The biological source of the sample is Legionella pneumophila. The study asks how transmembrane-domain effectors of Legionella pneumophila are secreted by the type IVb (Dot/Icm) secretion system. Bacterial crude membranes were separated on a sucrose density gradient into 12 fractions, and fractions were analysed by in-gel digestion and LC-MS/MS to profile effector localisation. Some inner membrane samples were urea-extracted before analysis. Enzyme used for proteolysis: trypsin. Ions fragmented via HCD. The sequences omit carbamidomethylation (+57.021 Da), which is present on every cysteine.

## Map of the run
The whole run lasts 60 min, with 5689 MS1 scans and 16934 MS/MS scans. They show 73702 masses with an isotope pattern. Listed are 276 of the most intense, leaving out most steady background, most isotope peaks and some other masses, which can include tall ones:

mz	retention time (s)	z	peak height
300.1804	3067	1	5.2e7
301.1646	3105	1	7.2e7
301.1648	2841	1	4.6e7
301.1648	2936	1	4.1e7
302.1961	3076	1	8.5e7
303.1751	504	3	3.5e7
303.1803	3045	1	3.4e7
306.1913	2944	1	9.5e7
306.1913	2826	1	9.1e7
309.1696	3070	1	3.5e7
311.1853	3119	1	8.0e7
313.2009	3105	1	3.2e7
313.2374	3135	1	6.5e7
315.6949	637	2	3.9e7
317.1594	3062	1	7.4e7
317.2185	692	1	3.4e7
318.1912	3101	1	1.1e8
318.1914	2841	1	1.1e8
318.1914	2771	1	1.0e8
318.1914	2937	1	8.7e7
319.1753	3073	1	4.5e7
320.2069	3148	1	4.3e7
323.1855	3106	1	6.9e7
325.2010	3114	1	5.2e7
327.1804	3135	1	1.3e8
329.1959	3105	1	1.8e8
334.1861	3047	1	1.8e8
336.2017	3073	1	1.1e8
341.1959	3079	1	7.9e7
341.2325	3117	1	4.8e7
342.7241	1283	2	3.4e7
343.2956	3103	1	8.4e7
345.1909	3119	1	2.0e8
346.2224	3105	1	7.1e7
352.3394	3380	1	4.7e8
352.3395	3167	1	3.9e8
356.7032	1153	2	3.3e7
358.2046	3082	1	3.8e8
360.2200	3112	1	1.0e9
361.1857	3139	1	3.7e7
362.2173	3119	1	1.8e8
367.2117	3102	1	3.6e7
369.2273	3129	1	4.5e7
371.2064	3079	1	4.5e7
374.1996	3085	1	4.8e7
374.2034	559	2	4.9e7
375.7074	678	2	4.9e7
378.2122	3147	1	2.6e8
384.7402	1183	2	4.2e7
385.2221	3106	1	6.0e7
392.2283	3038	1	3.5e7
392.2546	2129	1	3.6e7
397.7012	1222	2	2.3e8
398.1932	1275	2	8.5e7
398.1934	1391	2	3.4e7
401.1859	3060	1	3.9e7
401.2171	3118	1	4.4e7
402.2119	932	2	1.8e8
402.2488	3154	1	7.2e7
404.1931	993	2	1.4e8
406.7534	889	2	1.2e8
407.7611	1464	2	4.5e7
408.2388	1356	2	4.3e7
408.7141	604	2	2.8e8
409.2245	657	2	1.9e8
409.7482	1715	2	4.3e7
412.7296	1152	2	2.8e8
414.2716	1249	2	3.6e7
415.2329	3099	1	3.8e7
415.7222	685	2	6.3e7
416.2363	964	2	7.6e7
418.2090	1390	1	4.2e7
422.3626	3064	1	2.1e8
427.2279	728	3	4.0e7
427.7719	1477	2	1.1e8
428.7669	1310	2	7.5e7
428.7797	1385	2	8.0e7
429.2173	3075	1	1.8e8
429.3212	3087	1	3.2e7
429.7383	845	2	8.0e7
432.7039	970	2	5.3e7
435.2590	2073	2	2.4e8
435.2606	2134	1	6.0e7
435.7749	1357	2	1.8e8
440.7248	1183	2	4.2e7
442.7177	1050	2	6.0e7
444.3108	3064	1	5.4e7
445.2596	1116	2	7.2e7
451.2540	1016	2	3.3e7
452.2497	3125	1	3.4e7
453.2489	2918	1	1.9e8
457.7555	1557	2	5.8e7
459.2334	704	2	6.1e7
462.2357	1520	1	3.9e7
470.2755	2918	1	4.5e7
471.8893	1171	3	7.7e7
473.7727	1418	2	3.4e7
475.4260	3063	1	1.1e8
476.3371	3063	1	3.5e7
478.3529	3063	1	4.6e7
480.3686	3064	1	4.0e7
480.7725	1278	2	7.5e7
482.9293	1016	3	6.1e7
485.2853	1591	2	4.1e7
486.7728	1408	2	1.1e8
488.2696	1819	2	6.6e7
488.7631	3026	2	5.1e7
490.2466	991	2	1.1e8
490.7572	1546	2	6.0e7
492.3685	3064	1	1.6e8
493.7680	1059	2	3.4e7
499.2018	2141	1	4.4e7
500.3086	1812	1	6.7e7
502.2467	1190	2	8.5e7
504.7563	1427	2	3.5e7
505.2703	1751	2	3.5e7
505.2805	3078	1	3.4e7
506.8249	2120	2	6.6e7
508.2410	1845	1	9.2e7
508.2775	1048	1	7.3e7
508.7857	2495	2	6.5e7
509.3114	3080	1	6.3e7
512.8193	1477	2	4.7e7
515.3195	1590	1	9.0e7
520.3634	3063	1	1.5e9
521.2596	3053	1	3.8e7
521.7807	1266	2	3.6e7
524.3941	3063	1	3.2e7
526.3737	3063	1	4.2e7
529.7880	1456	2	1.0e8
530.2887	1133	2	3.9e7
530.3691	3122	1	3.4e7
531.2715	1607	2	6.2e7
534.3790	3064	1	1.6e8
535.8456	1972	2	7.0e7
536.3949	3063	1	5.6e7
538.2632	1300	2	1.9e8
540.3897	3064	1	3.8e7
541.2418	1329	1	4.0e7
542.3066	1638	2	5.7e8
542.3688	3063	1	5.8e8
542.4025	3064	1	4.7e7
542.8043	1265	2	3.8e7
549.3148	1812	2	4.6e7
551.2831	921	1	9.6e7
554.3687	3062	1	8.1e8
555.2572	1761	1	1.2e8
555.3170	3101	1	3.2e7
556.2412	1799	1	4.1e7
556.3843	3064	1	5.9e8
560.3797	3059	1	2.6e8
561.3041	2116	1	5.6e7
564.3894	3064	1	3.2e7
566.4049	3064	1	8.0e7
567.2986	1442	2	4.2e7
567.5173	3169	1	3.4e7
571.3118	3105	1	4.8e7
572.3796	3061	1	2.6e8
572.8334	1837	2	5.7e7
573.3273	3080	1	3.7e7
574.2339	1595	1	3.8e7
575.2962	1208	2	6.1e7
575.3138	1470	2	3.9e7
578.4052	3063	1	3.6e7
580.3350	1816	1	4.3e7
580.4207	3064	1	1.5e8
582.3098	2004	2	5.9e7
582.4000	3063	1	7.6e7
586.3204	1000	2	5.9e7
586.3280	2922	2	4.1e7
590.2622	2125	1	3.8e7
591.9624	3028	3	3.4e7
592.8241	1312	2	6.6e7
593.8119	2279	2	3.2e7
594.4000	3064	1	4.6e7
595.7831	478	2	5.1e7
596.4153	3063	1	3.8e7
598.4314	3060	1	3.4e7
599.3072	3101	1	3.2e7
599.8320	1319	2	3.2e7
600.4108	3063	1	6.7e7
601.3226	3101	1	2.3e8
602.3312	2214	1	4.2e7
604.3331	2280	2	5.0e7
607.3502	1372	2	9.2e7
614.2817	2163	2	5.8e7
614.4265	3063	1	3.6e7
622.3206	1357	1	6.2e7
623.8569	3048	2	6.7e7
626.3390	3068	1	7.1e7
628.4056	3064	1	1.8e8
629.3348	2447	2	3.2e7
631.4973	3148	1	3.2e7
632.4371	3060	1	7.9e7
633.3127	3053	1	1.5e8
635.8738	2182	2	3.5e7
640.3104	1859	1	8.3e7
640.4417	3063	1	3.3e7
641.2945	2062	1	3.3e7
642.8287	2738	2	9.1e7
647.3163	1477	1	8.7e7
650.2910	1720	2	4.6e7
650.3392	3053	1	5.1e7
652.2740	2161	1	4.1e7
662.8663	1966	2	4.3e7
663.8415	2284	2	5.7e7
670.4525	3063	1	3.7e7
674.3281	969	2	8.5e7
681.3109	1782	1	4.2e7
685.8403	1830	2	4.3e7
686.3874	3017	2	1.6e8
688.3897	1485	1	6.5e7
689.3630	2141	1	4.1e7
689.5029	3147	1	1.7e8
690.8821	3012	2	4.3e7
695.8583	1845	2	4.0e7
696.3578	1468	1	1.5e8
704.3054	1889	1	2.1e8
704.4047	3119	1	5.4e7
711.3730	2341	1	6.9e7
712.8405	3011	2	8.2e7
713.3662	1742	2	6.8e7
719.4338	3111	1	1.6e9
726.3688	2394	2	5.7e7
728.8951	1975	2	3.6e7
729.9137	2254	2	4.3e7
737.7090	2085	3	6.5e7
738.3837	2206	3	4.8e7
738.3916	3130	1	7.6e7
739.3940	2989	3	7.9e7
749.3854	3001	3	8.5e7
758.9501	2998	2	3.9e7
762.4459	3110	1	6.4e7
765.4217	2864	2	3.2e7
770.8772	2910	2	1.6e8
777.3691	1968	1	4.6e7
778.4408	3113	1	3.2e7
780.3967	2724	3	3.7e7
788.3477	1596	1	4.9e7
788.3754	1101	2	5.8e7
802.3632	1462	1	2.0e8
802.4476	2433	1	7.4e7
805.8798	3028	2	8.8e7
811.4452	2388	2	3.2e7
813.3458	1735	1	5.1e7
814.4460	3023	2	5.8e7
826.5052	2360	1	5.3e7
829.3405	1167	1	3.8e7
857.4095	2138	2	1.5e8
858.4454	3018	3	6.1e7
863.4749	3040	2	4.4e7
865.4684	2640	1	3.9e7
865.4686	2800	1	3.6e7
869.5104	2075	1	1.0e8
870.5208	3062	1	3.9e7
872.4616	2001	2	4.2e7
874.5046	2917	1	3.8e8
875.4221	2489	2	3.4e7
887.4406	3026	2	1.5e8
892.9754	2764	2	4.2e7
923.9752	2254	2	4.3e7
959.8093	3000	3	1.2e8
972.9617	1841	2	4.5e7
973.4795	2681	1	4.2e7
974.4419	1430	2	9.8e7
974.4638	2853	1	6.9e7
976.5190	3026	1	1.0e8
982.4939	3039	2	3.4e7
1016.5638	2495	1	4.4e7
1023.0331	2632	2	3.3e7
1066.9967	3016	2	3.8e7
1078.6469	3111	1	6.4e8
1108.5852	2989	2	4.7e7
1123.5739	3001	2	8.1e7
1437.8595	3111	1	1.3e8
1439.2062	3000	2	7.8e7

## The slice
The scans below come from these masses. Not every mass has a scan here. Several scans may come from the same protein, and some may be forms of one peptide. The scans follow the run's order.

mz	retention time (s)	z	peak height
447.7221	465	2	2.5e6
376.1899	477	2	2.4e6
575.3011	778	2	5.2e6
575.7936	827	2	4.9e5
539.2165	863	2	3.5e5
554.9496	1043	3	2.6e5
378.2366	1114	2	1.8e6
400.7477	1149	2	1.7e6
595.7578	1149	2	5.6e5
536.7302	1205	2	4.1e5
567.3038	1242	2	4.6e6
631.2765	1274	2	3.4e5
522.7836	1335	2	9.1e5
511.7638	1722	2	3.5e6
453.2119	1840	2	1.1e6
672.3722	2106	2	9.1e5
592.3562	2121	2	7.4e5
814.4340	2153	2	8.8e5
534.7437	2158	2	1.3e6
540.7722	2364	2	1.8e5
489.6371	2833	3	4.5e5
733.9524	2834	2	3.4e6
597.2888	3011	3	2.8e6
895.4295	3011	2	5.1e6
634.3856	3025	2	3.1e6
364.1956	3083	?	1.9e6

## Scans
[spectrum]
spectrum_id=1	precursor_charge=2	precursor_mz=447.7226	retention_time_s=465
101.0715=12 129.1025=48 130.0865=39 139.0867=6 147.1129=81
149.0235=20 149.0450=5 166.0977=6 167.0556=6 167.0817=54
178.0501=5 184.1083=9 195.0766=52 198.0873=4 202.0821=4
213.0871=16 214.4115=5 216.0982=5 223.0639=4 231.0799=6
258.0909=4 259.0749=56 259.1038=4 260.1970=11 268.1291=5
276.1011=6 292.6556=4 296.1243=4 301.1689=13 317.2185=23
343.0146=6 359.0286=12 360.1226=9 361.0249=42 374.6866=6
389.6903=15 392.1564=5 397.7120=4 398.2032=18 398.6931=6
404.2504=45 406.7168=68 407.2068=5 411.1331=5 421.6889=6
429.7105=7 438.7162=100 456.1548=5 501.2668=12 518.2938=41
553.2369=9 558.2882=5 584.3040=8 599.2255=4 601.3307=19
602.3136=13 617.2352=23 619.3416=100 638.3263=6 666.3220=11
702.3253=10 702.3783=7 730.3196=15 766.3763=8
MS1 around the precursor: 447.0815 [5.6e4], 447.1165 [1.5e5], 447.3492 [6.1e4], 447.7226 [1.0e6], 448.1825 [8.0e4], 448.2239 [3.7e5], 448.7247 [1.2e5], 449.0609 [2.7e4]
Ranking:
* QM(+15.99)TNSGLK (prob. 0.99)
Source protein: Succinate dehydrogenase flavoprotein subunit (sdhA, Q5ZY43)
What each peak is: 101.07: a1; 129.10: y1-18; 130.09: y1-17; 147.11: y1; 198.09: internal TN-18; 202.08: internal NS; 216.10: internal TN; 258.09: b2-18; 259.07: b2-17; 259.10: internal NSG; 260.20: y2; 276.10: b2; 301.17: y6-18^2; 317.22: y3; 360.12: b3-17; 374.69: y7-18^2; 404.25: y4; 438.72: precursor-18^2; 501.27: y5-17; 518.29: y5; 601.33: y6-18; 602.31: y6-17; 617.24: b6-18; 619.34: y6; 702.38: y7-64; 730.32: b7-18; 766.38: y7

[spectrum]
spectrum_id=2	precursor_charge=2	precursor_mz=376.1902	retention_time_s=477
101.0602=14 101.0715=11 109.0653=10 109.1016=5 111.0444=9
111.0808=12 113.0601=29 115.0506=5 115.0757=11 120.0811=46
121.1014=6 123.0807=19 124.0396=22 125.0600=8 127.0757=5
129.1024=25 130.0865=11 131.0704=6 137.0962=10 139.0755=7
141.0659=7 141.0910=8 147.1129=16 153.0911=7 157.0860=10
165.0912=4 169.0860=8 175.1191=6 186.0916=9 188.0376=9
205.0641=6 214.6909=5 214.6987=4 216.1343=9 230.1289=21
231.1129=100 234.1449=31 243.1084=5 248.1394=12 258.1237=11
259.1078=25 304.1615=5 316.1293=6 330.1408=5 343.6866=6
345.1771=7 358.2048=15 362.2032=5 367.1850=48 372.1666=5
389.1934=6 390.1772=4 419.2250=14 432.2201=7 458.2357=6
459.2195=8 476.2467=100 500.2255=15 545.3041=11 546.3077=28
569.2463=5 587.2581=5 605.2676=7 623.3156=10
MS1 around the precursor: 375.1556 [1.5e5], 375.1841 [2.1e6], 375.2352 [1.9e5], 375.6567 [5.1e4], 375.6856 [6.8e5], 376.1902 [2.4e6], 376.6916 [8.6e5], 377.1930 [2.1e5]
Ranking:
* QFGGQSK (prob. 0.99)
Source protein: Succinate dehydrogenase flavoprotein subunit (sdhA, Q5ZY43)
What each peak is: 101.07: a1; 115.05: internal GG; 120.08: F immonium; 129.10: y1-18; 130.09: y1-17; 147.11: y1; 216.13: y2-18; 234.14: y2; 243.11: internal GGQ; 248.14: a2; 258.12: b2-18; 259.11: b2-17; 316.13: b3-17; 330.14: internal GGQS; 345.18: y3-17; 362.20: y3; 367.19: precursor-18^2; 372.17: b4-18; 390.18: b4; 419.23: y4; 458.24: y5-18; 459.22: y5-17; 476.25: y5; 500.23: b5-18; 587.26: b6-18; 605.27: b6; 623.32: y6

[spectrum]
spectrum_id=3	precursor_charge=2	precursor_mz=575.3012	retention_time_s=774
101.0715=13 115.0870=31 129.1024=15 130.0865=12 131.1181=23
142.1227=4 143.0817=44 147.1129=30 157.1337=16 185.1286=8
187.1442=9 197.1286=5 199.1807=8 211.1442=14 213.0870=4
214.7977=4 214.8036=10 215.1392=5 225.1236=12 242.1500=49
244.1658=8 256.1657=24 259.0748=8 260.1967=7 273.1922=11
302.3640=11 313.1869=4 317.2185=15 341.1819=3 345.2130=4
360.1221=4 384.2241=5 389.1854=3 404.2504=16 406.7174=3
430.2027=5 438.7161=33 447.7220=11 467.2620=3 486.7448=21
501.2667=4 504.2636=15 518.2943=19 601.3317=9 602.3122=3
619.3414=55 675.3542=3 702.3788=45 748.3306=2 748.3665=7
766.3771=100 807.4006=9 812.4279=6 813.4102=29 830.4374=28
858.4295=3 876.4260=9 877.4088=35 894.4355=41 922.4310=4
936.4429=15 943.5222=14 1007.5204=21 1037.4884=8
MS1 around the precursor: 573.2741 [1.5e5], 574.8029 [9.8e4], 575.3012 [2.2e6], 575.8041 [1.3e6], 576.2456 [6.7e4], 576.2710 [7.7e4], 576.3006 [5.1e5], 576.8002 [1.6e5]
Relative to scan 1, the neutral mass is about 255.16 Da heavier. Shared peaks include that scan's y1, y2, y3, y4, y5, y6 and y7.
Ranking:
* AALQM(+15.99)TNSGLK (prob. 0.99)
Source protein: Succinate dehydrogenase flavoprotein subunit (sdhA, Q5ZY43)
What each peak is: 101.07: Q immonium; 115.09: a2; 129.10: y1-18; 130.09: y1-17; 143.08: b2; 147.11: y1; 157.13: internal AL-28; 185.13: internal AL; 242.15: internal LQ; 256.17: b3; 260.20: y2; 313.19: internal ALQ; 317.22: y3; 384.22: b4; 389.19: internal LQM(+15.99); 404.25: y4; 438.72: y8-18^2; 447.72: y8^2; 467.26: b5-64; 501.27: y5-17; 504.26: y9^2; 518.29: y5; 601.33: y6-18; 602.31: y6-17; 619.34: y6; 702.38: y7-64; 748.37: y7-18; 766.38: y7; 830.44: y8-64; 876.43: y8-18; 877.41: y8-17; 894.44: y8; 943.52: y9-64; 1007.52: y9

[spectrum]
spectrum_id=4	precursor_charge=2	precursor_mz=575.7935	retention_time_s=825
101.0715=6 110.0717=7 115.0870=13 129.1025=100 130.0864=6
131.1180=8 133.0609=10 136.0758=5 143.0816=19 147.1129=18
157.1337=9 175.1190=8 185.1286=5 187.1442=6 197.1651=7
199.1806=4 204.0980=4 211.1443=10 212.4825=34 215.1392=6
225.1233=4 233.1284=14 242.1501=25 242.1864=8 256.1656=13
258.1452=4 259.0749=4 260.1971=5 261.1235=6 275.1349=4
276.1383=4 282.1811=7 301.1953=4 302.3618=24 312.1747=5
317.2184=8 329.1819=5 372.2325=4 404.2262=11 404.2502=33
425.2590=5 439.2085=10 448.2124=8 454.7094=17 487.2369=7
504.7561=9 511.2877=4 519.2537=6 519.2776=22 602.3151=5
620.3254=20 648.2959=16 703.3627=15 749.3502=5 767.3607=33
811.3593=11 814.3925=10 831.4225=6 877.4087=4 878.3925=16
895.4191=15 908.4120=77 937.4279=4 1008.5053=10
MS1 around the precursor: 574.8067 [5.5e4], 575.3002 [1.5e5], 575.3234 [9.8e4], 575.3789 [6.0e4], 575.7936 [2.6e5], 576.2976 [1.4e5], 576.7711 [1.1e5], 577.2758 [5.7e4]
Against scan 3, the neutral mass is about 0.98 Da heavier. Recurring here: scan 3's b2, b3, y1, y2, y3 and y4. Shifted by that mass, divided by the ion's charge: that scan's y5 to 519.28, y6 to 620.33, y7 to 767.36, y8 to 895.42, y8^2 to 448.21.
Ranking:
* AALQM(+15.99)TN(+0.98)SGLK (prob. 0.99)
Source protein: Succinate dehydrogenase flavoprotein subunit (sdhA, Q5ZY43)
What each peak is: 101.07: Q immonium; 115.09: a2; 129.10: y1-18; 130.09: y1-17; 143.08: b2; 147.11: y1; 242.19: y2-18; 256.17: b3; 258.15: internal SGL; 260.20: y2; 317.22: y3; 404.25: y4; 439.21: y8-18^2; 448.21: y8^2; 504.76: y9^2; 519.28: y5; 602.32: y6-18; 620.33: y6; 703.36: y7-64; 749.35: y7-18; 767.36: y7; 831.42: y8-64; 877.41: y8-18; 878.39: y8-17; 895.42: y8; 1008.51: y9

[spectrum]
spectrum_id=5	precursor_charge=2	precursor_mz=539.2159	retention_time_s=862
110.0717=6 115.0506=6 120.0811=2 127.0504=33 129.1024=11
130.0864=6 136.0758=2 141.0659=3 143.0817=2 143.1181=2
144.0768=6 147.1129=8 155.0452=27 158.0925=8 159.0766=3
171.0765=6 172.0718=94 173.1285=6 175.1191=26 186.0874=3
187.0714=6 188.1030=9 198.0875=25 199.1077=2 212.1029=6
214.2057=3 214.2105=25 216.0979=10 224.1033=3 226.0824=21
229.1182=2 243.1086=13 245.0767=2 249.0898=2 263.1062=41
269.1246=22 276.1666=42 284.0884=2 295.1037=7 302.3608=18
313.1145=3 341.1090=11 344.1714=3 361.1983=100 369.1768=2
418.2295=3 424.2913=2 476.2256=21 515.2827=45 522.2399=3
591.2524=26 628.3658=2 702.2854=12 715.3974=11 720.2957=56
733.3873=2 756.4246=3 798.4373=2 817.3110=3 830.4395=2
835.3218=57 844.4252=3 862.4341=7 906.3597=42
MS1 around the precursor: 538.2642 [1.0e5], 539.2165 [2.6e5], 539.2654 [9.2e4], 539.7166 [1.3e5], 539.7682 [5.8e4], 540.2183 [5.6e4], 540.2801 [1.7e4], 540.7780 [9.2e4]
Ranking:
* GNADEDDWR (prob. 0.99)
Source protein: Succinate dehydrogenase flavoprotein subunit (sdhA, Q5ZY43)
What each peak is: 144.08: a2; 155.05: b2-17; 158.09: y1-17; 159.08: internal AD-28; 172.07: b2; 175.12: y1; 186.09: internal NA; 187.07: internal AD; 226.08: b3-17; 243.11: b3; 245.08: internal DE; 341.11: b4-17; 344.17: y2-17; 361.20: y2; 476.23: y3; 591.25: y4; 702.29: y5-18; 720.30: y5; 817.31: y6-18; 835.32: y6; 906.36: y7

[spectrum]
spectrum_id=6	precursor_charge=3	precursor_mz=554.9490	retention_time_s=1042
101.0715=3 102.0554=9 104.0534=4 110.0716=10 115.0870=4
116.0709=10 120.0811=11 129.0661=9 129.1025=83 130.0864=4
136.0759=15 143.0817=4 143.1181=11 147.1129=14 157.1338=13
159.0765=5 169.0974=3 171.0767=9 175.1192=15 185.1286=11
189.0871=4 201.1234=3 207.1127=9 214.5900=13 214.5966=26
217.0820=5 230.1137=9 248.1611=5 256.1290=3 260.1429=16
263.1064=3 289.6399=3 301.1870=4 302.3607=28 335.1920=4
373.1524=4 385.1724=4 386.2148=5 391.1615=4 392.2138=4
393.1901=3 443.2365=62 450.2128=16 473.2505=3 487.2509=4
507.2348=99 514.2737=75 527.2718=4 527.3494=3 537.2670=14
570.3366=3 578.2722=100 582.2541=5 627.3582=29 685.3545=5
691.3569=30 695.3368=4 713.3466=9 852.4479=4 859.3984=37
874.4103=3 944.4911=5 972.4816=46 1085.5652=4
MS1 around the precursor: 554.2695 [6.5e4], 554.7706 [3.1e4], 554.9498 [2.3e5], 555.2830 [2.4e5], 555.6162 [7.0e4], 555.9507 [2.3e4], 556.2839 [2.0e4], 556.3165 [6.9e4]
Ranking:
* MKPASEGTGIIAGGAM(+15.99)R (prob. 0.99)
Source protein: Small ribosomal subunit protein uS5 (rpsE, Q5ZYM6)
What each peak is: 102.06: E immonium; 104.05: M immonium; 175.12: y1; 256.13: internal PAS; 260.14: b2; 289.64: y6^2; 385.17: internal PASE; 386.21: y4-64; 393.19: y3; 443.24: y5-64; 450.21: y4; 507.23: y5; 514.27: y6-64; 578.27: y6; 627.36: y7-64; 691.36: y7; 859.40: b9; 944.49: y10-18; 972.48: b10; 1085.57: b11

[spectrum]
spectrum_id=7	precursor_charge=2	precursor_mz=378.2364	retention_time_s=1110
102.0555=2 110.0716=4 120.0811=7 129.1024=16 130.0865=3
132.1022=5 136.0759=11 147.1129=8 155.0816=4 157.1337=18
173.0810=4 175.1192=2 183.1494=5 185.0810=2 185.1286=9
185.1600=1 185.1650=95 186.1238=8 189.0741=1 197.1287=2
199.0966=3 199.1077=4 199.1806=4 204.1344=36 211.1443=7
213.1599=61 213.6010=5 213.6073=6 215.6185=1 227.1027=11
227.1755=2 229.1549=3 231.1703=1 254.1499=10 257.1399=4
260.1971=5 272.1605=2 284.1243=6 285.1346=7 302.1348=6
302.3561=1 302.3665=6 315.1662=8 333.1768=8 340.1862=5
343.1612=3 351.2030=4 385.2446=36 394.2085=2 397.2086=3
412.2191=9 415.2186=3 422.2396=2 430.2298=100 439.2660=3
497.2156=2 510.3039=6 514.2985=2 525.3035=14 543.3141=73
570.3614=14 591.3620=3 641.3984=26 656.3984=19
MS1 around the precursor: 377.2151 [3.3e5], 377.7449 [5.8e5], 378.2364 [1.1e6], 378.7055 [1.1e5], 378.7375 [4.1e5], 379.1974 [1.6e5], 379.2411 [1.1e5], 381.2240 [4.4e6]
Ranking:
* VLLPEGK (prob. 0.99)
Source protein: Protein tyrosine phosphatase (lpg0815, Q5ZXB7)
What each peak is: 102.06: E immonium; 129.10: y1-18; 130.09: y1-17; 147.11: y1; 183.15: internal LP-28; 185.17: a2; 186.12: y2-18; 199.11: internal PE-28; 199.18: internal LL-28; 204.13: y2; 211.14: internal LP; 213.16: b2; 215.62: y4^2; 227.10: internal PE; 227.18: internal LL; 272.16: y5^2; 284.12: internal PEG; 315.17: y3-18; 333.18: y3; 340.19: internal LPE; 397.21: internal LPEG; 412.22: y4-18; 430.23: y4; 525.30: y5-18; 543.31: y5; 656.40: y6

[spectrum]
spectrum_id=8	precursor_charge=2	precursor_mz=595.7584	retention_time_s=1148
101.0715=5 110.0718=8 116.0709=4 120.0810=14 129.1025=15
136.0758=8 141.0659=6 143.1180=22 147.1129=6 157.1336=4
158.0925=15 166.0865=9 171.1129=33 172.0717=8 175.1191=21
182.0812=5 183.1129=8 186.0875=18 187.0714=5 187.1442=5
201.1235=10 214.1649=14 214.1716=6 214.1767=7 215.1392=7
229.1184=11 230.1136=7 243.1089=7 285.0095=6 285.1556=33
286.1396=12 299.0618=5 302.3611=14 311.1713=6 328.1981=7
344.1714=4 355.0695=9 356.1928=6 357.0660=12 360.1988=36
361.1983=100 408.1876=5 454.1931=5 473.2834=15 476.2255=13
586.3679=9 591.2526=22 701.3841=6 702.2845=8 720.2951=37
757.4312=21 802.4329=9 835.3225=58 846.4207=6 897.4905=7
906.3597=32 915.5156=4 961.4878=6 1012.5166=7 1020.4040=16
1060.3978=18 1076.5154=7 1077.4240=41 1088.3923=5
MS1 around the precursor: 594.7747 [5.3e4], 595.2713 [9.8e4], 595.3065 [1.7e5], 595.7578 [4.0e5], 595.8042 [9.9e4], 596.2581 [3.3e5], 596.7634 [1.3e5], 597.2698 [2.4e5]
Against scan 5, the neutral mass is about 113.09 Da heavier. The peaks in common include that scan's y1, y2, y3, y4, y5, y6 and y7. Moved by the same mass: that scan's b2 to 285.16 (b3 here), b3 to 356.19 (b4 here).
Ranking:
* LGNADEDDWR (prob. 0.99)
Source protein: Succinate dehydrogenase flavoprotein subunit (sdhA, Q5ZY43)
What each peak is: 143.12: a2; 158.09: y1-17; 171.11: b2; 172.07: internal GN; 175.12: y1; 186.09: internal NA; 187.07: internal AD; 243.11: internal GNA; 285.16: b3; 328.20: a4; 344.17: y2-17; 356.19: b4; 361.20: y2; 454.19: b5-17; 476.23: y3; 591.25: y4; 702.28: y5-18; 720.30: y5; 835.32: y6; 906.36: y7; 1020.40: y8; 1060.40: y9-17; 1077.42: y9

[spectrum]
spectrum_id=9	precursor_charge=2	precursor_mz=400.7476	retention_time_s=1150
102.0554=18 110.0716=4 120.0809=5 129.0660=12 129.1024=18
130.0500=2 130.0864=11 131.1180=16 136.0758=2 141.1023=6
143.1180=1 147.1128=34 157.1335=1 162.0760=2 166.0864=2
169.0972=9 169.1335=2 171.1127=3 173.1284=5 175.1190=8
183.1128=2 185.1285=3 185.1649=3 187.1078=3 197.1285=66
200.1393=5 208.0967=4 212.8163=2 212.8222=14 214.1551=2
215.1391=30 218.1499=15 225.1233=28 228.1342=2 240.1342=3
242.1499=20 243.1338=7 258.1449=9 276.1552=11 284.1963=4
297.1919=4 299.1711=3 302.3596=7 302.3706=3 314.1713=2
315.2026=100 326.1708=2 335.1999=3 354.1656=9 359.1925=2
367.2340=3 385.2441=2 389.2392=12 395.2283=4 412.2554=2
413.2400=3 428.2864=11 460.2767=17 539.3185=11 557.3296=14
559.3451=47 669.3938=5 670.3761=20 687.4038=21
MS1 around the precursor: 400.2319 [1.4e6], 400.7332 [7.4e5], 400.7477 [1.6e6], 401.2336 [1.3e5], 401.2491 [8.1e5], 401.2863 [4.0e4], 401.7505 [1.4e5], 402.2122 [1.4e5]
Ranking:
* IQVALEK (prob. 0.99)
Source protein: Coiled-coil-containing protein (legC6, Q5ZV52)
What each peak is: 102.06: E immonium; 129.10: y1-18; 130.09: y1-17; 147.11: y1; 214.16: a2; 225.12: b2-17; 242.15: b2; 258.14: y2-18; 276.16: y2; 284.20: internal VAL; 299.17: internal QVA; 314.17: internal ALE; 335.20: y6-18^2; 389.24: y3; 395.23: b4-17; 412.26: b4; 413.24: internal VALE; 460.28: y4; 559.35: y5; 669.39: y6-18; 670.38: y6-17; 687.40: y6

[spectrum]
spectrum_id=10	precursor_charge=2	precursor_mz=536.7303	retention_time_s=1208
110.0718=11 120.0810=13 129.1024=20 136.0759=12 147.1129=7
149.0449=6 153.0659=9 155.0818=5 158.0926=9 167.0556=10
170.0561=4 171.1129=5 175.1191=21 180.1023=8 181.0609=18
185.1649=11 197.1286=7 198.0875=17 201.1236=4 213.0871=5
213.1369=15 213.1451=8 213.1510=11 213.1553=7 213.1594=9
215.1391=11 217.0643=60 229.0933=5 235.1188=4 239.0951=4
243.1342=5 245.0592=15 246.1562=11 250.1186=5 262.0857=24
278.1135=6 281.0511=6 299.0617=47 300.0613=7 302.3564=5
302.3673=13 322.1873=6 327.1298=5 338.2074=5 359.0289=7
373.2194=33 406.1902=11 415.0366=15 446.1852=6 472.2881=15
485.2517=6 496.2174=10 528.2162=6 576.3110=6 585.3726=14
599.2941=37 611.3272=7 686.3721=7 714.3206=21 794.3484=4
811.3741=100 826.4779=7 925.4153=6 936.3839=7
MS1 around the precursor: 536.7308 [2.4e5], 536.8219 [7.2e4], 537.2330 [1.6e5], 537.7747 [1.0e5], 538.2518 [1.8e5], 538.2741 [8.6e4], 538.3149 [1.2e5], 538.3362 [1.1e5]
Ranking:
* M(+15.99)NPDNYFR (prob. 0.99)
Source protein: Protein tyrosine phosphatase (lpg0815, Q5ZXB7)
What each peak is: 120.08: F immonium; 136.08: Y immonium; 158.09: y1-17; 175.12: y1; 198.09: b2-64; 245.06: b2-17; 262.09: b2; 322.19: y2; 327.13: internal NPD; 406.19: y6^2; 485.25: y3; 528.22: precursor-17^2; 599.29: y4; 714.32: y5; 794.35: y6-17; 811.37: y6; 925.42: y7

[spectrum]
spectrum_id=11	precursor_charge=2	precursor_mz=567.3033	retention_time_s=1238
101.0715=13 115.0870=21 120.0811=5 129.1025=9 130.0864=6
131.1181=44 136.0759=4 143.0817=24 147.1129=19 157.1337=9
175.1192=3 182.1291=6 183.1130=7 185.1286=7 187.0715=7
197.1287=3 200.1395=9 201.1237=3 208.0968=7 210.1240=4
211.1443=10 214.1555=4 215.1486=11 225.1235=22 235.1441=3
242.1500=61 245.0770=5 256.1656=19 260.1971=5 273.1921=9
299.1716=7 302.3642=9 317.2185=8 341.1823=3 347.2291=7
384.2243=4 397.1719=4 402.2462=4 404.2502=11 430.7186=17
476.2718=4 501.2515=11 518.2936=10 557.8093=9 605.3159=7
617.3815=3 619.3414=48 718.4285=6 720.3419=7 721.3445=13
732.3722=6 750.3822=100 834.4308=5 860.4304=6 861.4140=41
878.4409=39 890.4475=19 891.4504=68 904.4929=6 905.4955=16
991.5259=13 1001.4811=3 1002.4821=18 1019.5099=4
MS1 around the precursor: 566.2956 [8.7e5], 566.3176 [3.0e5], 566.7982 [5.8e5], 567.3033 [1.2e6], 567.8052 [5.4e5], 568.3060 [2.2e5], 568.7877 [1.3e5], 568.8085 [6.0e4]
Compared with scan 3, this peptide measures about 16.00 Da lighter. Recurring here: that scan's b3, b4, y1, y2, y3, y4, y5 and y6. Moved by the same mass: scan 3's y7 to 750.38, y8 to 878.44, y9 to 991.53.
Ranking:
* AALQMTNSGLK (prob. 0.99)
Source protein: Succinate dehydrogenase flavoprotein subunit (sdhA, Q5ZY43)
What each peak is: 101.07: Q immonium; 115.09: a2; 129.10: y1-18; 130.09: y1-17; 143.08: b2; 147.11: y1; 157.13: internal AL-28; 185.13: internal AL; 214.16: internal LQ-28; 242.15: internal LQ; 256.17: b3; 260.20: y2; 317.22: y3; 384.22: b4; 404.25: y4; 430.72: y8-18^2; 518.29: y5; 619.34: y6; 732.37: y7-18; 750.38: y7; 860.43: y8-18; 861.41: y8-17; 878.44: y8; 991.53: y9

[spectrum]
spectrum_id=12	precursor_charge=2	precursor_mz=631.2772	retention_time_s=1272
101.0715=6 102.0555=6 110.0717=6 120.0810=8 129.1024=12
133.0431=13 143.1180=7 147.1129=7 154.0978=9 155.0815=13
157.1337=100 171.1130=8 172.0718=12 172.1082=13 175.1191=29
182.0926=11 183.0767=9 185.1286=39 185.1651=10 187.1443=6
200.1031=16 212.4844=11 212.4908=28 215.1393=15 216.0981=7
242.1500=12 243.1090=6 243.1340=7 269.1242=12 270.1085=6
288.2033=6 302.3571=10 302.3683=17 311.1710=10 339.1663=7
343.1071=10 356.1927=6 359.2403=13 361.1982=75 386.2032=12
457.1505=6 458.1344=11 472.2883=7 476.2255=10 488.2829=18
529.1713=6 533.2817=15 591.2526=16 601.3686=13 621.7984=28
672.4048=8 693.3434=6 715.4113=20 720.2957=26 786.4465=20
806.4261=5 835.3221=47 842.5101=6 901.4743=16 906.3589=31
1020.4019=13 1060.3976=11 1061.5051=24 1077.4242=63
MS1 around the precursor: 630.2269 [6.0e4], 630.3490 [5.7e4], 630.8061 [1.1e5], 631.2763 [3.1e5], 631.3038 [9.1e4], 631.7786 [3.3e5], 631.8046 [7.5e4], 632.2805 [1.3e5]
Relative to scan 8, this peptide measures about 71.04 Da heavier. Shared peaks include that scan's y2, y3, y4, y5, y6, y7, y8 and y9. Shifted by that mass: that scan's b2 to 242.15 (b3 here), b3 to 356.19 (b4 here).
Ranking:
* ALGNADEDDWR (prob. 0.99)
Source protein: Succinate dehydrogenase flavoprotein subunit (sdhA, Q5ZY43)
What each peak is: 102.06: E immonium; 143.12: internal LG-28; 157.13: a2; 171.11: internal LG; 172.07: internal GN; 175.12: y1; 185.13: b2; 242.15: b3; 243.11: internal GNA; 339.17: b4-17; 356.19: b4; 361.20: y2; 476.23: y3; 591.25: y4; 720.30: y5; 835.32: y6; 906.36: y7; 1020.40: y8; 1060.40: y9-17; 1077.42: y9

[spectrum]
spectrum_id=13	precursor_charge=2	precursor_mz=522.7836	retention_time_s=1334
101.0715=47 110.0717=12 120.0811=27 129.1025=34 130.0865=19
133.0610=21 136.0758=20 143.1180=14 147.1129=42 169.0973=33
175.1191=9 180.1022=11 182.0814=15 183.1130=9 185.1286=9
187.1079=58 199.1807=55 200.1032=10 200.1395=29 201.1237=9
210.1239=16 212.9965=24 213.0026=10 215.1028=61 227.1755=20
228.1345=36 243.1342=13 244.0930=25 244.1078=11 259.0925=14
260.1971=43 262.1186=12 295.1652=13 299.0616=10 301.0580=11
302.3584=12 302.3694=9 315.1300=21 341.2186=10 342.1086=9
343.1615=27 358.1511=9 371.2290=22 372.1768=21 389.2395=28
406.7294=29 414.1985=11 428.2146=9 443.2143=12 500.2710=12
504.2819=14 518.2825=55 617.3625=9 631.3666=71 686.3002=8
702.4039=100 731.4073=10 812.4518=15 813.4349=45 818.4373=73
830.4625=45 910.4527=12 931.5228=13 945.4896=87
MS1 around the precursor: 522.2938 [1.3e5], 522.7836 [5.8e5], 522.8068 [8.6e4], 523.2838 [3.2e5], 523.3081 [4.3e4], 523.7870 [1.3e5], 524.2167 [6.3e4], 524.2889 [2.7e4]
Ranking:
* VDQALEELK (prob. 0.99)
Source protein: Coiled-coil-containing protein (legC6, Q5ZV52)
What each peak is: 101.07: Q immonium; 129.10: y1-18; 130.09: y1-17; 147.11: y1; 185.13: internal AL; 187.11: a2; 200.10: internal QA; 215.10: b2; 243.13: internal LE; 244.09: internal DQ; 259.09: internal EE; 260.20: y2; 315.13: internal DQA; 343.16: b3; 371.23: y3-18; 372.18: internal LEE; 389.24: y3; 406.73: y7-18^2; 414.20: b4; 428.21: internal DQAL; 443.21: internal ALEE; 500.27: y4-18; 518.28: y4; 631.37: y5; 702.40: y6; 812.45: y7-18; 813.43: y7-17; 830.46: y7; 945.49: y8

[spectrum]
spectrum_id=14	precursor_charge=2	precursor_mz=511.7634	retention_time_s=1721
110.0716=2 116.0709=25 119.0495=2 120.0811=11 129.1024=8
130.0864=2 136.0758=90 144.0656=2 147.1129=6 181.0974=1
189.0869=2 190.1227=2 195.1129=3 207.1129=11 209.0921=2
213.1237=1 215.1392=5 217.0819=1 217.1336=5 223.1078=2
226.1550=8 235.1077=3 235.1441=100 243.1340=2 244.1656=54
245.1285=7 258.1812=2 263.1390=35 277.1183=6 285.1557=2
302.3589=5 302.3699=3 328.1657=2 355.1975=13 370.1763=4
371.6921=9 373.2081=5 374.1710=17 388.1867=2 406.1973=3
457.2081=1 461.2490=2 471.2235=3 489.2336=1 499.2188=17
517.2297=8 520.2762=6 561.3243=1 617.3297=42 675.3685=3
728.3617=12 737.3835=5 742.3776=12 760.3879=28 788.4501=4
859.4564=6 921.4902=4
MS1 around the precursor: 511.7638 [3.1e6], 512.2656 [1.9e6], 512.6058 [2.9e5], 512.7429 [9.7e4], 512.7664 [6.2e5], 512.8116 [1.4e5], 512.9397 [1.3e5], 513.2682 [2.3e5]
Ranking:
* YIEPFEPK (prob. 0.98)
Source protein: a variant or close relative of Succinate dehydrogenase flavoprotein subunit (sdhA, Q5ZY43)
What each peak is: 120.08: F immonium; 129.10: y1-18; 130.09: y1-17; 136.08: Y immonium; 147.11: y1; 215.14: internal IE-28; 217.13: internal PF-28; 226.16: y2-18; 243.13: internal IE; 244.17: y2; 245.13: internal PF; 277.12: internal FE; 355.20: y3-18; 373.21: y3; 374.17: internal EPF; 388.19: b3-18; 406.20: b3; 471.22: internal PFEP; 520.28: y4; 617.33: y5; 728.36: y6-18; 859.46: y7

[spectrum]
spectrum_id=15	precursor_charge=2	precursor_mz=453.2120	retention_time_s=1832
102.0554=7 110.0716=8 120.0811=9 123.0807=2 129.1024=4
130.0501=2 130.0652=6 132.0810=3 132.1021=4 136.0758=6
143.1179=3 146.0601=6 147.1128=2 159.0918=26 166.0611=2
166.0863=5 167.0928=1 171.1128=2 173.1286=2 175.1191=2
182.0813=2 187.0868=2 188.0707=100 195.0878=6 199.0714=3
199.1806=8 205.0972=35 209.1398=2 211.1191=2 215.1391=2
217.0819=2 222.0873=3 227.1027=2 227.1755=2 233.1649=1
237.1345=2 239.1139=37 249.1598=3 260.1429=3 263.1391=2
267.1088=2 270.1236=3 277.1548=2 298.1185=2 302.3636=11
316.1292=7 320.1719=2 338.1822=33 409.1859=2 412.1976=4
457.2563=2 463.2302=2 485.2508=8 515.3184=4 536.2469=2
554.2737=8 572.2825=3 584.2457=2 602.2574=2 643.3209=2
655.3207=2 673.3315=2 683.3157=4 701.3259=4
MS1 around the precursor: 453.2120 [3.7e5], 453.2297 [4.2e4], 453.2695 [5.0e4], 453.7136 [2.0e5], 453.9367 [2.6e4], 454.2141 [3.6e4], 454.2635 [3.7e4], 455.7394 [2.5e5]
Ranking:
* THVFSEW (prob. 0.98)
Source protein: Succinate dehydrogenase flavoprotein subunit (sdhA, Q5ZY43)
What each peak is: 102.06: E immonium; 110.07: H immonium; 120.08: F immonium; 159.09: W immonium; 187.09: y1-18; 199.07: internal SE-18; 205.10: y1; 209.14: internal HV-28; 211.12: a2; 217.08: internal SE; 237.13: internal HV; 239.11: b2; 316.13: y2-18; 320.17: b3-18; 338.18: b3; 457.26: a4; 485.25: b4; 554.27: b5-18; 572.28: b5; 673.33: a6; 683.32: b6-18; 701.33: b6

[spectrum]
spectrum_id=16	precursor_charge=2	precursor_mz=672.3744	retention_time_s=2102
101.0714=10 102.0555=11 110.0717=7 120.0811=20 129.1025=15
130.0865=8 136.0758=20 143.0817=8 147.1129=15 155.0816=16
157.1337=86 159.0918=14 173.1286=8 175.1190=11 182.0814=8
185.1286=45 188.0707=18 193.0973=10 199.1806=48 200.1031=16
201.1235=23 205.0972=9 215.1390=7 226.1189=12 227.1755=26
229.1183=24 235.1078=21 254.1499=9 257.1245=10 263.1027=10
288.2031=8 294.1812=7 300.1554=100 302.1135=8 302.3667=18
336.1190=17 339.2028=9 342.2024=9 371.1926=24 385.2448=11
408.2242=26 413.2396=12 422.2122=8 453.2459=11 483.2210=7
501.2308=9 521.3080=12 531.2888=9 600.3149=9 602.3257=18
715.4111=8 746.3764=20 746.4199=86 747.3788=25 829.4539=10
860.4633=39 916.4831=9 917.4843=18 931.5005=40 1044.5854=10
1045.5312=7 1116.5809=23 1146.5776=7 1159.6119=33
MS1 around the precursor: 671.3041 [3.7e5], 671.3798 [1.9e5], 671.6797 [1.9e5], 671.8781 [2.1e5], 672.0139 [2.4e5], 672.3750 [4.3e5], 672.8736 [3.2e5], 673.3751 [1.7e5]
Ranking:
* AIDLANPQINFK (prob. 0.90)
Source protein: Coiled-coil-containing protein (legC6, Q5ZV52)
What each peak is: 101.07: Q immonium; 120.08: F immonium; 129.10: y1-18; 130.09: y1-17; 147.11: y1; 157.13: a2; 185.13: b2; 201.12: internal ID-28; 226.12: internal PQ; 229.12: internal ID; 294.18: y2; 300.16: b3; 339.20: internal PQI; 342.20: internal IDL; 385.24: a4; 408.22: y3; 413.24: b4; 453.25: internal NPQI; 521.31: y4; 600.31: internal PQINF; 746.42: y6; 860.46: y7; 931.50: y8; 1044.59: y9; 1159.61: y10

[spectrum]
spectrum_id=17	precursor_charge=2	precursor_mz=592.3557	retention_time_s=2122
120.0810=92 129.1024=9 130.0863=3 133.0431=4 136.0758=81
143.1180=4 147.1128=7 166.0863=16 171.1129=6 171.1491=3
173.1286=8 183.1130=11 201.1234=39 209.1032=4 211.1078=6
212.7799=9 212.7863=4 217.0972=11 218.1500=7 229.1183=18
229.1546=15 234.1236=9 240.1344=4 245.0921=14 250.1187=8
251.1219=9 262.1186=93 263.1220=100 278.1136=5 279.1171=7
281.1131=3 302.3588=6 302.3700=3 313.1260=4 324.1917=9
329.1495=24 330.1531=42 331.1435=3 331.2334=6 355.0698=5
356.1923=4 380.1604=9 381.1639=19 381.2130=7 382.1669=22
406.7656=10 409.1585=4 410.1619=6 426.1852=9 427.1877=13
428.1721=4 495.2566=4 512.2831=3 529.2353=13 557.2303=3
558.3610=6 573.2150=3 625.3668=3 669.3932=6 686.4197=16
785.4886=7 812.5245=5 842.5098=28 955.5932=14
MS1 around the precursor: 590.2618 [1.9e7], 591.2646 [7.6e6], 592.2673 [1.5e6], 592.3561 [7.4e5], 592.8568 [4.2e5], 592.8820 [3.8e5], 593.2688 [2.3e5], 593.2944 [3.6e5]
Ranking:
* EVLGVQNILAK (prob. 0.99)
Source protein: Small ribosomal subunit protein uS5 (rpsE, Q5ZYM6)
What each peak is: 129.10: y1-18; 130.09: y1-17; 147.11: y1; 201.12: a2; 211.11: b2-18; 218.15: y2; 229.12: b2; 324.19: b3-18; 331.23: y3; 381.21: b4-18; 558.36: y5; 669.39: y6-17; 686.42: y6; 785.49: y7; 842.51: y8; 955.59: y9

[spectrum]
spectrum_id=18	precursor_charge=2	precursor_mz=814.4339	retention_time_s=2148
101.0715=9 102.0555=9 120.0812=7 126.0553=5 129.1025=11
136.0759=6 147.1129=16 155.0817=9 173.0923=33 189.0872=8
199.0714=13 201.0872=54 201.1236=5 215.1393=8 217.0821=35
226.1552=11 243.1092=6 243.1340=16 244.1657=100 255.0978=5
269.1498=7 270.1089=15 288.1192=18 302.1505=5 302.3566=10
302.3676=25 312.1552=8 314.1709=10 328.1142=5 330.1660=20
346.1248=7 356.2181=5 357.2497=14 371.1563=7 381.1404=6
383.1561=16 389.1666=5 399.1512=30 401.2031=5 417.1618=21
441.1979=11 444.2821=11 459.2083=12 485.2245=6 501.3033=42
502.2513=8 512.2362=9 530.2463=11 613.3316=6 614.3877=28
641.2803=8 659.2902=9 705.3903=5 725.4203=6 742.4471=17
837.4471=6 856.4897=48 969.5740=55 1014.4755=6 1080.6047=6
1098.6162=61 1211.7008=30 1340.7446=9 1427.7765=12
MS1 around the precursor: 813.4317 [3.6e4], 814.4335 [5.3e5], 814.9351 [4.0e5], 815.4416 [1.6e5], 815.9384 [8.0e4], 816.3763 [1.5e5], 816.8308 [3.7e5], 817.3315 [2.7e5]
Ranking:
* AESELELNQLGSLPK (prob. 0.99)
Source protein: Coiled-coil-containing protein (legC6, Q5ZV52)
What each peak is: 101.07: Q immonium; 102.06: E immonium; 129.10: y1-18; 147.11: y1; 173.09: a2; 189.09: internal ES-28; 199.07: internal ES-18; 201.09: b2; 201.12: internal SL; 215.14: internal EL-28; 217.08: internal ES; 226.16: y2-18; 243.11: internal NQ; 243.13: internal EL; 244.17: y2; 270.11: b3-18; 288.12: b3; 312.16: internal SEL-18; 328.11: internal ESE-18; 330.17: internal SEL; 346.12: internal ESE; 356.22: internal LEL; 357.25: y3; 389.17: a4; 399.15: b4-18; 417.16: b4; 444.28: y4; 459.21: internal ESEL; 501.30: y5; 502.25: a5; 512.24: b5-18; 530.25: b5; 614.39: y6; 641.28: b6-18; 659.29: b6; 705.39: y13-18^2; 725.42: y7-17; 742.45: y7; 856.49: y8; 969.57: y9; 1014.48: b9; 1080.60: y10-18; 1098.62: y10; 1211.70: y11; 1340.74: y12; 1427.78: y13

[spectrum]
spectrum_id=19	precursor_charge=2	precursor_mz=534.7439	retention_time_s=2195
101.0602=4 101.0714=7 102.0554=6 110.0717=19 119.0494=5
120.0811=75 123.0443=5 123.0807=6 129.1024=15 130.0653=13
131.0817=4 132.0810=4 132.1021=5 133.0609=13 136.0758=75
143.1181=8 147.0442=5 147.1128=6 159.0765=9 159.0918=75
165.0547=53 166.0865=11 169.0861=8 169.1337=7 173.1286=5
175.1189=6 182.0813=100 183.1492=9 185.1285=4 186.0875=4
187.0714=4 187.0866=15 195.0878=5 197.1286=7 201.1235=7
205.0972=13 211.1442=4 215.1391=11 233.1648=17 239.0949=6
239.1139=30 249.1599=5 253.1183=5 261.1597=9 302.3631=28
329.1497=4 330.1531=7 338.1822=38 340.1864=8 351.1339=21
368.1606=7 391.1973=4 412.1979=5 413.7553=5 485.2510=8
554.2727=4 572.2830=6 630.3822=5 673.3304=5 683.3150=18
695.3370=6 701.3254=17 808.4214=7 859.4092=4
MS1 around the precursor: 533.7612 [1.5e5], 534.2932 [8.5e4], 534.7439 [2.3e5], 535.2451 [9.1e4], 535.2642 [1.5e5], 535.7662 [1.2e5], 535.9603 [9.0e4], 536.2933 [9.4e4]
Relative to scan 15, this peptide measures about 163.06 Da heavier. Recurring here: scan 15's b2, b3, b4, b5 and b6. Moved by the same mass: scan 15's y1 to 368.16 (y2 here).
Ranking:
* THVFSEWY (prob. 0.99)
Source protein: Succinate dehydrogenase flavoprotein subunit (sdhA, Q5ZY43)
What each peak is: 102.06: E immonium; 110.07: H immonium; 120.08: F immonium; 136.08: Y immonium; 159.09: W immonium; 182.08: y1; 239.11: b2; 338.18: b3; 368.16: y2; 485.25: b4; 554.27: b5-18; 572.28: b5; 673.33: a6; 683.32: b6-18; 701.33: b6

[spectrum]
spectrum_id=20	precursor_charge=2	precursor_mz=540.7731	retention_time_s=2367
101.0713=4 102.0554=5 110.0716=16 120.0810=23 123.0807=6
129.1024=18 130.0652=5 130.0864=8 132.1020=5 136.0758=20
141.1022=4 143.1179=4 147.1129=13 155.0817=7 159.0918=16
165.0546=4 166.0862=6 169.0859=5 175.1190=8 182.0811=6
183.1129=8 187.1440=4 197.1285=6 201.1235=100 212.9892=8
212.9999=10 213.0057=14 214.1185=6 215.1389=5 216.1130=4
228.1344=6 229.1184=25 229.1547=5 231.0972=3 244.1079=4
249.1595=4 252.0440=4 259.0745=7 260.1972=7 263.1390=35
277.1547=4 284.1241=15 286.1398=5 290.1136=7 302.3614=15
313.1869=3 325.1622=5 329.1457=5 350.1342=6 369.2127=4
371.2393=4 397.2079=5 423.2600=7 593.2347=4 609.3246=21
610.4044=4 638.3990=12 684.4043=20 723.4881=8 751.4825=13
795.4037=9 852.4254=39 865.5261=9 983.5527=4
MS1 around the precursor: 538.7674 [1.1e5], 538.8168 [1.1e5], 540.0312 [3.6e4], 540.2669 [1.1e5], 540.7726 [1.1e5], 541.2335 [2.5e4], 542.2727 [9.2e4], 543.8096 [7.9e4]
Ranking:
* DLGWGEYLK (prob. 0.99)
Source protein: Coiled-coil-containing protein (legC6, Q5ZV52)
What each peak is: 102.06: E immonium; 129.10: y1-18; 130.09: y1-17; 136.08: Y immonium; 147.11: y1; 159.09: W immonium; 201.12: a2; 216.11: internal GW-28; 229.12: b2; 244.11: internal GW; 249.16: internal YL-28; 260.20: y2; 277.15: internal YL; 286.14: b3; 350.13: internal GEY; 423.26: y3; 609.32: y5; 795.40: y6; 852.43: y7

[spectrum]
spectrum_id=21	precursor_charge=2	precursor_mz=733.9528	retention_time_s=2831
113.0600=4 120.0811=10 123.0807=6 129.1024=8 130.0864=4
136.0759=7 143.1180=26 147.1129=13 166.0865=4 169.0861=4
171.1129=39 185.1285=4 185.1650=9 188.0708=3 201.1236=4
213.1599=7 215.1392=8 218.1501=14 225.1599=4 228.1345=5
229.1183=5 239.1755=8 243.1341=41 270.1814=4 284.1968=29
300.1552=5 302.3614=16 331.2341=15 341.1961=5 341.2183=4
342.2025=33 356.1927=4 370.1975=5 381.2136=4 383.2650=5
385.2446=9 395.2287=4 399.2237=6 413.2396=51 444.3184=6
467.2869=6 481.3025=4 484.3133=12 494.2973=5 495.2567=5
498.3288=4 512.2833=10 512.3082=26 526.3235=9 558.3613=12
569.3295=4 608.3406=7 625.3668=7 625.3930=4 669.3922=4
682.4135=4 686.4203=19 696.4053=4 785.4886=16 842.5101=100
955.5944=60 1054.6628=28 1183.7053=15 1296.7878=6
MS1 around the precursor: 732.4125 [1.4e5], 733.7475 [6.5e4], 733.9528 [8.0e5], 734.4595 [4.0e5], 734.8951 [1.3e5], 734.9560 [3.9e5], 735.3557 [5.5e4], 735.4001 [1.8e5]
Against scan 17, this peptide measures about 283.19 Da heavier. The peaks in common include scan 17's y1, y2, y3, y5, y6, y7, y8 and y9. Shifted by that mass: that scan's b2 to 512.31 (b5 here).
Ranking:
* AVLEVLGVQNILAK (prob. 0.99)
Source protein: Small ribosomal subunit protein uS5 (rpsE, Q5ZYM6)
What each peak is: 129.10: y1-18; 130.09: y1-17; 143.12: a2; 147.11: y1; 171.11: b2; 185.13: internal LA; 185.17: internal VL-28; 201.12: y2-17; 213.16: internal VL; 215.14: internal LE-28; 218.15: y2; 228.13: internal VQ; 229.12: internal EV; 243.13: internal LE; 270.18: internal VLG; 284.20: b3; 331.23: y3; 341.22: internal NIL; 342.20: internal VLE; 356.19: internal QNI; 385.24: a4; 395.23: b4-18; 399.22: internal EVLG; 413.24: b4; 444.32: y4; 484.31: a5; 494.30: b5-18; 512.31: b5; 558.36: y5; 625.39: b6; 669.39: y6-17; 682.41: b7; 686.42: y6; 785.49: y7; 842.51: y8; 955.59: y9; 1054.66: y10; 1183.71: y11; 1296.79: y12

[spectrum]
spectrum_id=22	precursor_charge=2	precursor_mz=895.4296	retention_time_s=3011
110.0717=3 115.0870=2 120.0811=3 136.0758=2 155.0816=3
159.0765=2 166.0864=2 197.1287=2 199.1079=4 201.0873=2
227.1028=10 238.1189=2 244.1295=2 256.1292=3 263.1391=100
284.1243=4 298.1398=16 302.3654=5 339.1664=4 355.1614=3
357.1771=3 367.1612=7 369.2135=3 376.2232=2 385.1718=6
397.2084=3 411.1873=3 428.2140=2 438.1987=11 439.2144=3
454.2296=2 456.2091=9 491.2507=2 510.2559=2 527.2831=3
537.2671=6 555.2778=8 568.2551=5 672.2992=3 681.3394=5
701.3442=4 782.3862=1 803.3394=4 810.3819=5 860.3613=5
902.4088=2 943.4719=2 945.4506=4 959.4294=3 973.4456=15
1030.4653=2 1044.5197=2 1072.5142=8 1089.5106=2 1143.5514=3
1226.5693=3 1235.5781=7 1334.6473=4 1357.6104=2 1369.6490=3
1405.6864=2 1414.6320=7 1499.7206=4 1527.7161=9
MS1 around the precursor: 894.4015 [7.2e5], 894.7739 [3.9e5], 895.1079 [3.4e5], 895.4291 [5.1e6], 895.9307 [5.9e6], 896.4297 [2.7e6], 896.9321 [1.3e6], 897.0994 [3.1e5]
Ranking:
* TGPEAVYELEHMGLPF (prob. 0.99)
Source protein: Succinate dehydrogenase flavoprotein subunit (sdhA, Q5ZY43)
What each peak is: 110.07: H immonium; 120.08: F immonium; 136.08: Y immonium; 155.08: internal GP; 159.08: b2; 166.09: y1; 199.11: internal PE-28; 201.09: internal EA; 227.10: internal PE; 238.12: b3-18; 256.13: b3; 263.14: y2; 284.12: internal GPE; 298.14: internal PEA; 355.16: internal GPEA; 357.18: a4; 367.16: b4-18; 376.22: y3; 385.17: b4; 397.21: internal PEAV; 428.21: a5; 438.20: b5-18; 439.21: internal HMGL; 456.21: b5; 527.28: a6; 537.27: b6-18; 555.28: b6; 701.34: y6; 943.47: y8; 1072.51: y9; 1089.51: b10; 1226.57: b11; 1235.58: y10; 1334.65: y11; 1357.61: b12; 1405.69: y12; 1414.63: b13; 1499.72: a14; 1527.72: b14

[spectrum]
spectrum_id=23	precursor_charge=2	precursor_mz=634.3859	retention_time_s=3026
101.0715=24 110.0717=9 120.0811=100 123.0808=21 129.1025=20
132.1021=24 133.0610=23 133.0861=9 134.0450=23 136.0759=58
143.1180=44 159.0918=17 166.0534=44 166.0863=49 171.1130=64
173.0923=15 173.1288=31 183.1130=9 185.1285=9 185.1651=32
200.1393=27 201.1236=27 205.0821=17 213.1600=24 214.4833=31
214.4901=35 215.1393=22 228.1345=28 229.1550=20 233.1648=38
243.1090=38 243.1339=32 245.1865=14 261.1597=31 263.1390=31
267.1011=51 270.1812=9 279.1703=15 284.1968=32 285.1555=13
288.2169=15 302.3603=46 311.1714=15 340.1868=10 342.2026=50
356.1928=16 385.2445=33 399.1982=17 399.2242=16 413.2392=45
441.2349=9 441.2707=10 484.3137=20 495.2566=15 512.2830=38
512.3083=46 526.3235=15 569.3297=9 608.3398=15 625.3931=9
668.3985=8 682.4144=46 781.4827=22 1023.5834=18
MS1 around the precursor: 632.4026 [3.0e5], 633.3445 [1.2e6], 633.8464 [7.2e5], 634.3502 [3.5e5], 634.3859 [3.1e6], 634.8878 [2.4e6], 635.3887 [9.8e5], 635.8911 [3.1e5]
Against scan 21, this peptide measures about 199.13 Da lighter. Shared peaks include that scan's b2, b3, b4, b5, b6 and b7. Shifted by that mass: that scan's y3 to 132.10 (y1 here), y4 to 245.19 (y2 here).
Ranking:
* AVLEVLGVQNIL (prob. 0.99)
Source protein: Small ribosomal subunit protein uS5 (rpsE, Q5ZYM6)
What each peak is: 101.07: Q immonium; 132.10: y1; 143.12: a2; 171.11: b2; 245.19: y2; 270.18: internal VLG; 284.20: b3; 285.16: internal GVQ; 342.20: y3-17; 356.19: internal QNI; 385.24: a4; 399.20: internal GVQN; 399.22: internal EVLG; 413.24: b4; 441.27: internal VLEV; 484.31: a5; 512.31: b5; 569.33: y5-17; 625.39: b6; 682.41: b7; 781.48: b8; 1023.58: b10

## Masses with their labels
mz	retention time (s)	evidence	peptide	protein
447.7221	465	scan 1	QM(+15.99)TNSGLK	sdhA
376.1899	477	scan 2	QFGGQSK	sdhA
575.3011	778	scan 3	AALQM(+15.99)TNSGLK	sdhA
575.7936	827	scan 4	AALQM(+15.99)TN(+0.98)SGLK	sdhA
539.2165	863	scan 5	GNADEDDWR	sdhA
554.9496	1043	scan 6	MKPASEGTGIIAGGAM(+15.99)R	rpsE
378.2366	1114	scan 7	VLLPEGK	Protein tyrosine phosphatase (Q5ZXB7)
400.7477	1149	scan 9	IQVALEK	legC6
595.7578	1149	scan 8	LGNADEDDWR	sdhA
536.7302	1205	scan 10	M(+15.99)NPDNYFR	Protein tyrosine phosphatase (Q5ZXB7)
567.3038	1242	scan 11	AALQMTNSGLK	sdhA
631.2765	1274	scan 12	ALGNADEDDWR	sdhA
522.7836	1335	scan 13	VDQALEELK	legC6
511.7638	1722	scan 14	YIEPFEPK	a variant or close relative of sdhA
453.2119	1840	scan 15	THVFSEW	sdhA
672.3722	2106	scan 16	AIDLANPQINFK	legC6
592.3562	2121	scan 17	EVLGVQNILAK	rpsE
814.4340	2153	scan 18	AESELELNQLGSLPK	legC6
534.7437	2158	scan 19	THVFSEWY	sdhA
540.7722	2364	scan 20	DLGWGEYLK	legC6
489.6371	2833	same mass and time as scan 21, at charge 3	AVLEVLGVQNILAK	rpsE
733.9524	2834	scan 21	AVLEVLGVQNILAK	rpsE
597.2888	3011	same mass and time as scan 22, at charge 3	TGPEAVYELEHMGLPF	sdhA
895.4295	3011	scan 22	TGPEAVYELEHMGLPF	sdhA
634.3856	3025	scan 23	AVLEVLGVQNIL	rpsE
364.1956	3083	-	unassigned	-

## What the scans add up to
- Scans 1, 2, 3, 4, 5, 8, 11, 12, 14, 15, 19 and 22: 10 peptides of Succinate dehydrogenase flavoprotein subunit (sdhA, Q5ZY43) or of its close relatives.
- Scans 6, 17, 21 and 23: 4 peptides of Small ribosomal subunit protein uS5 (rpsE, Q5ZYM6). These scans cover residues 97-127 of its 168 residues.
- Scans 7 and 10: 2 peptides of Protein tyrosine phosphatase (lpg0815, Q5ZXB7). These scans cover residues 126-132 and 162-169 of its 232 residues.
- Scans 9, 13, 16, 18 and 20: 5 peptides of Coiled-coil-containing protein (legC6, Q5ZV52). These scans cover residues 530-545, 578-589, 613-621 and 658-672 of its 672 residues.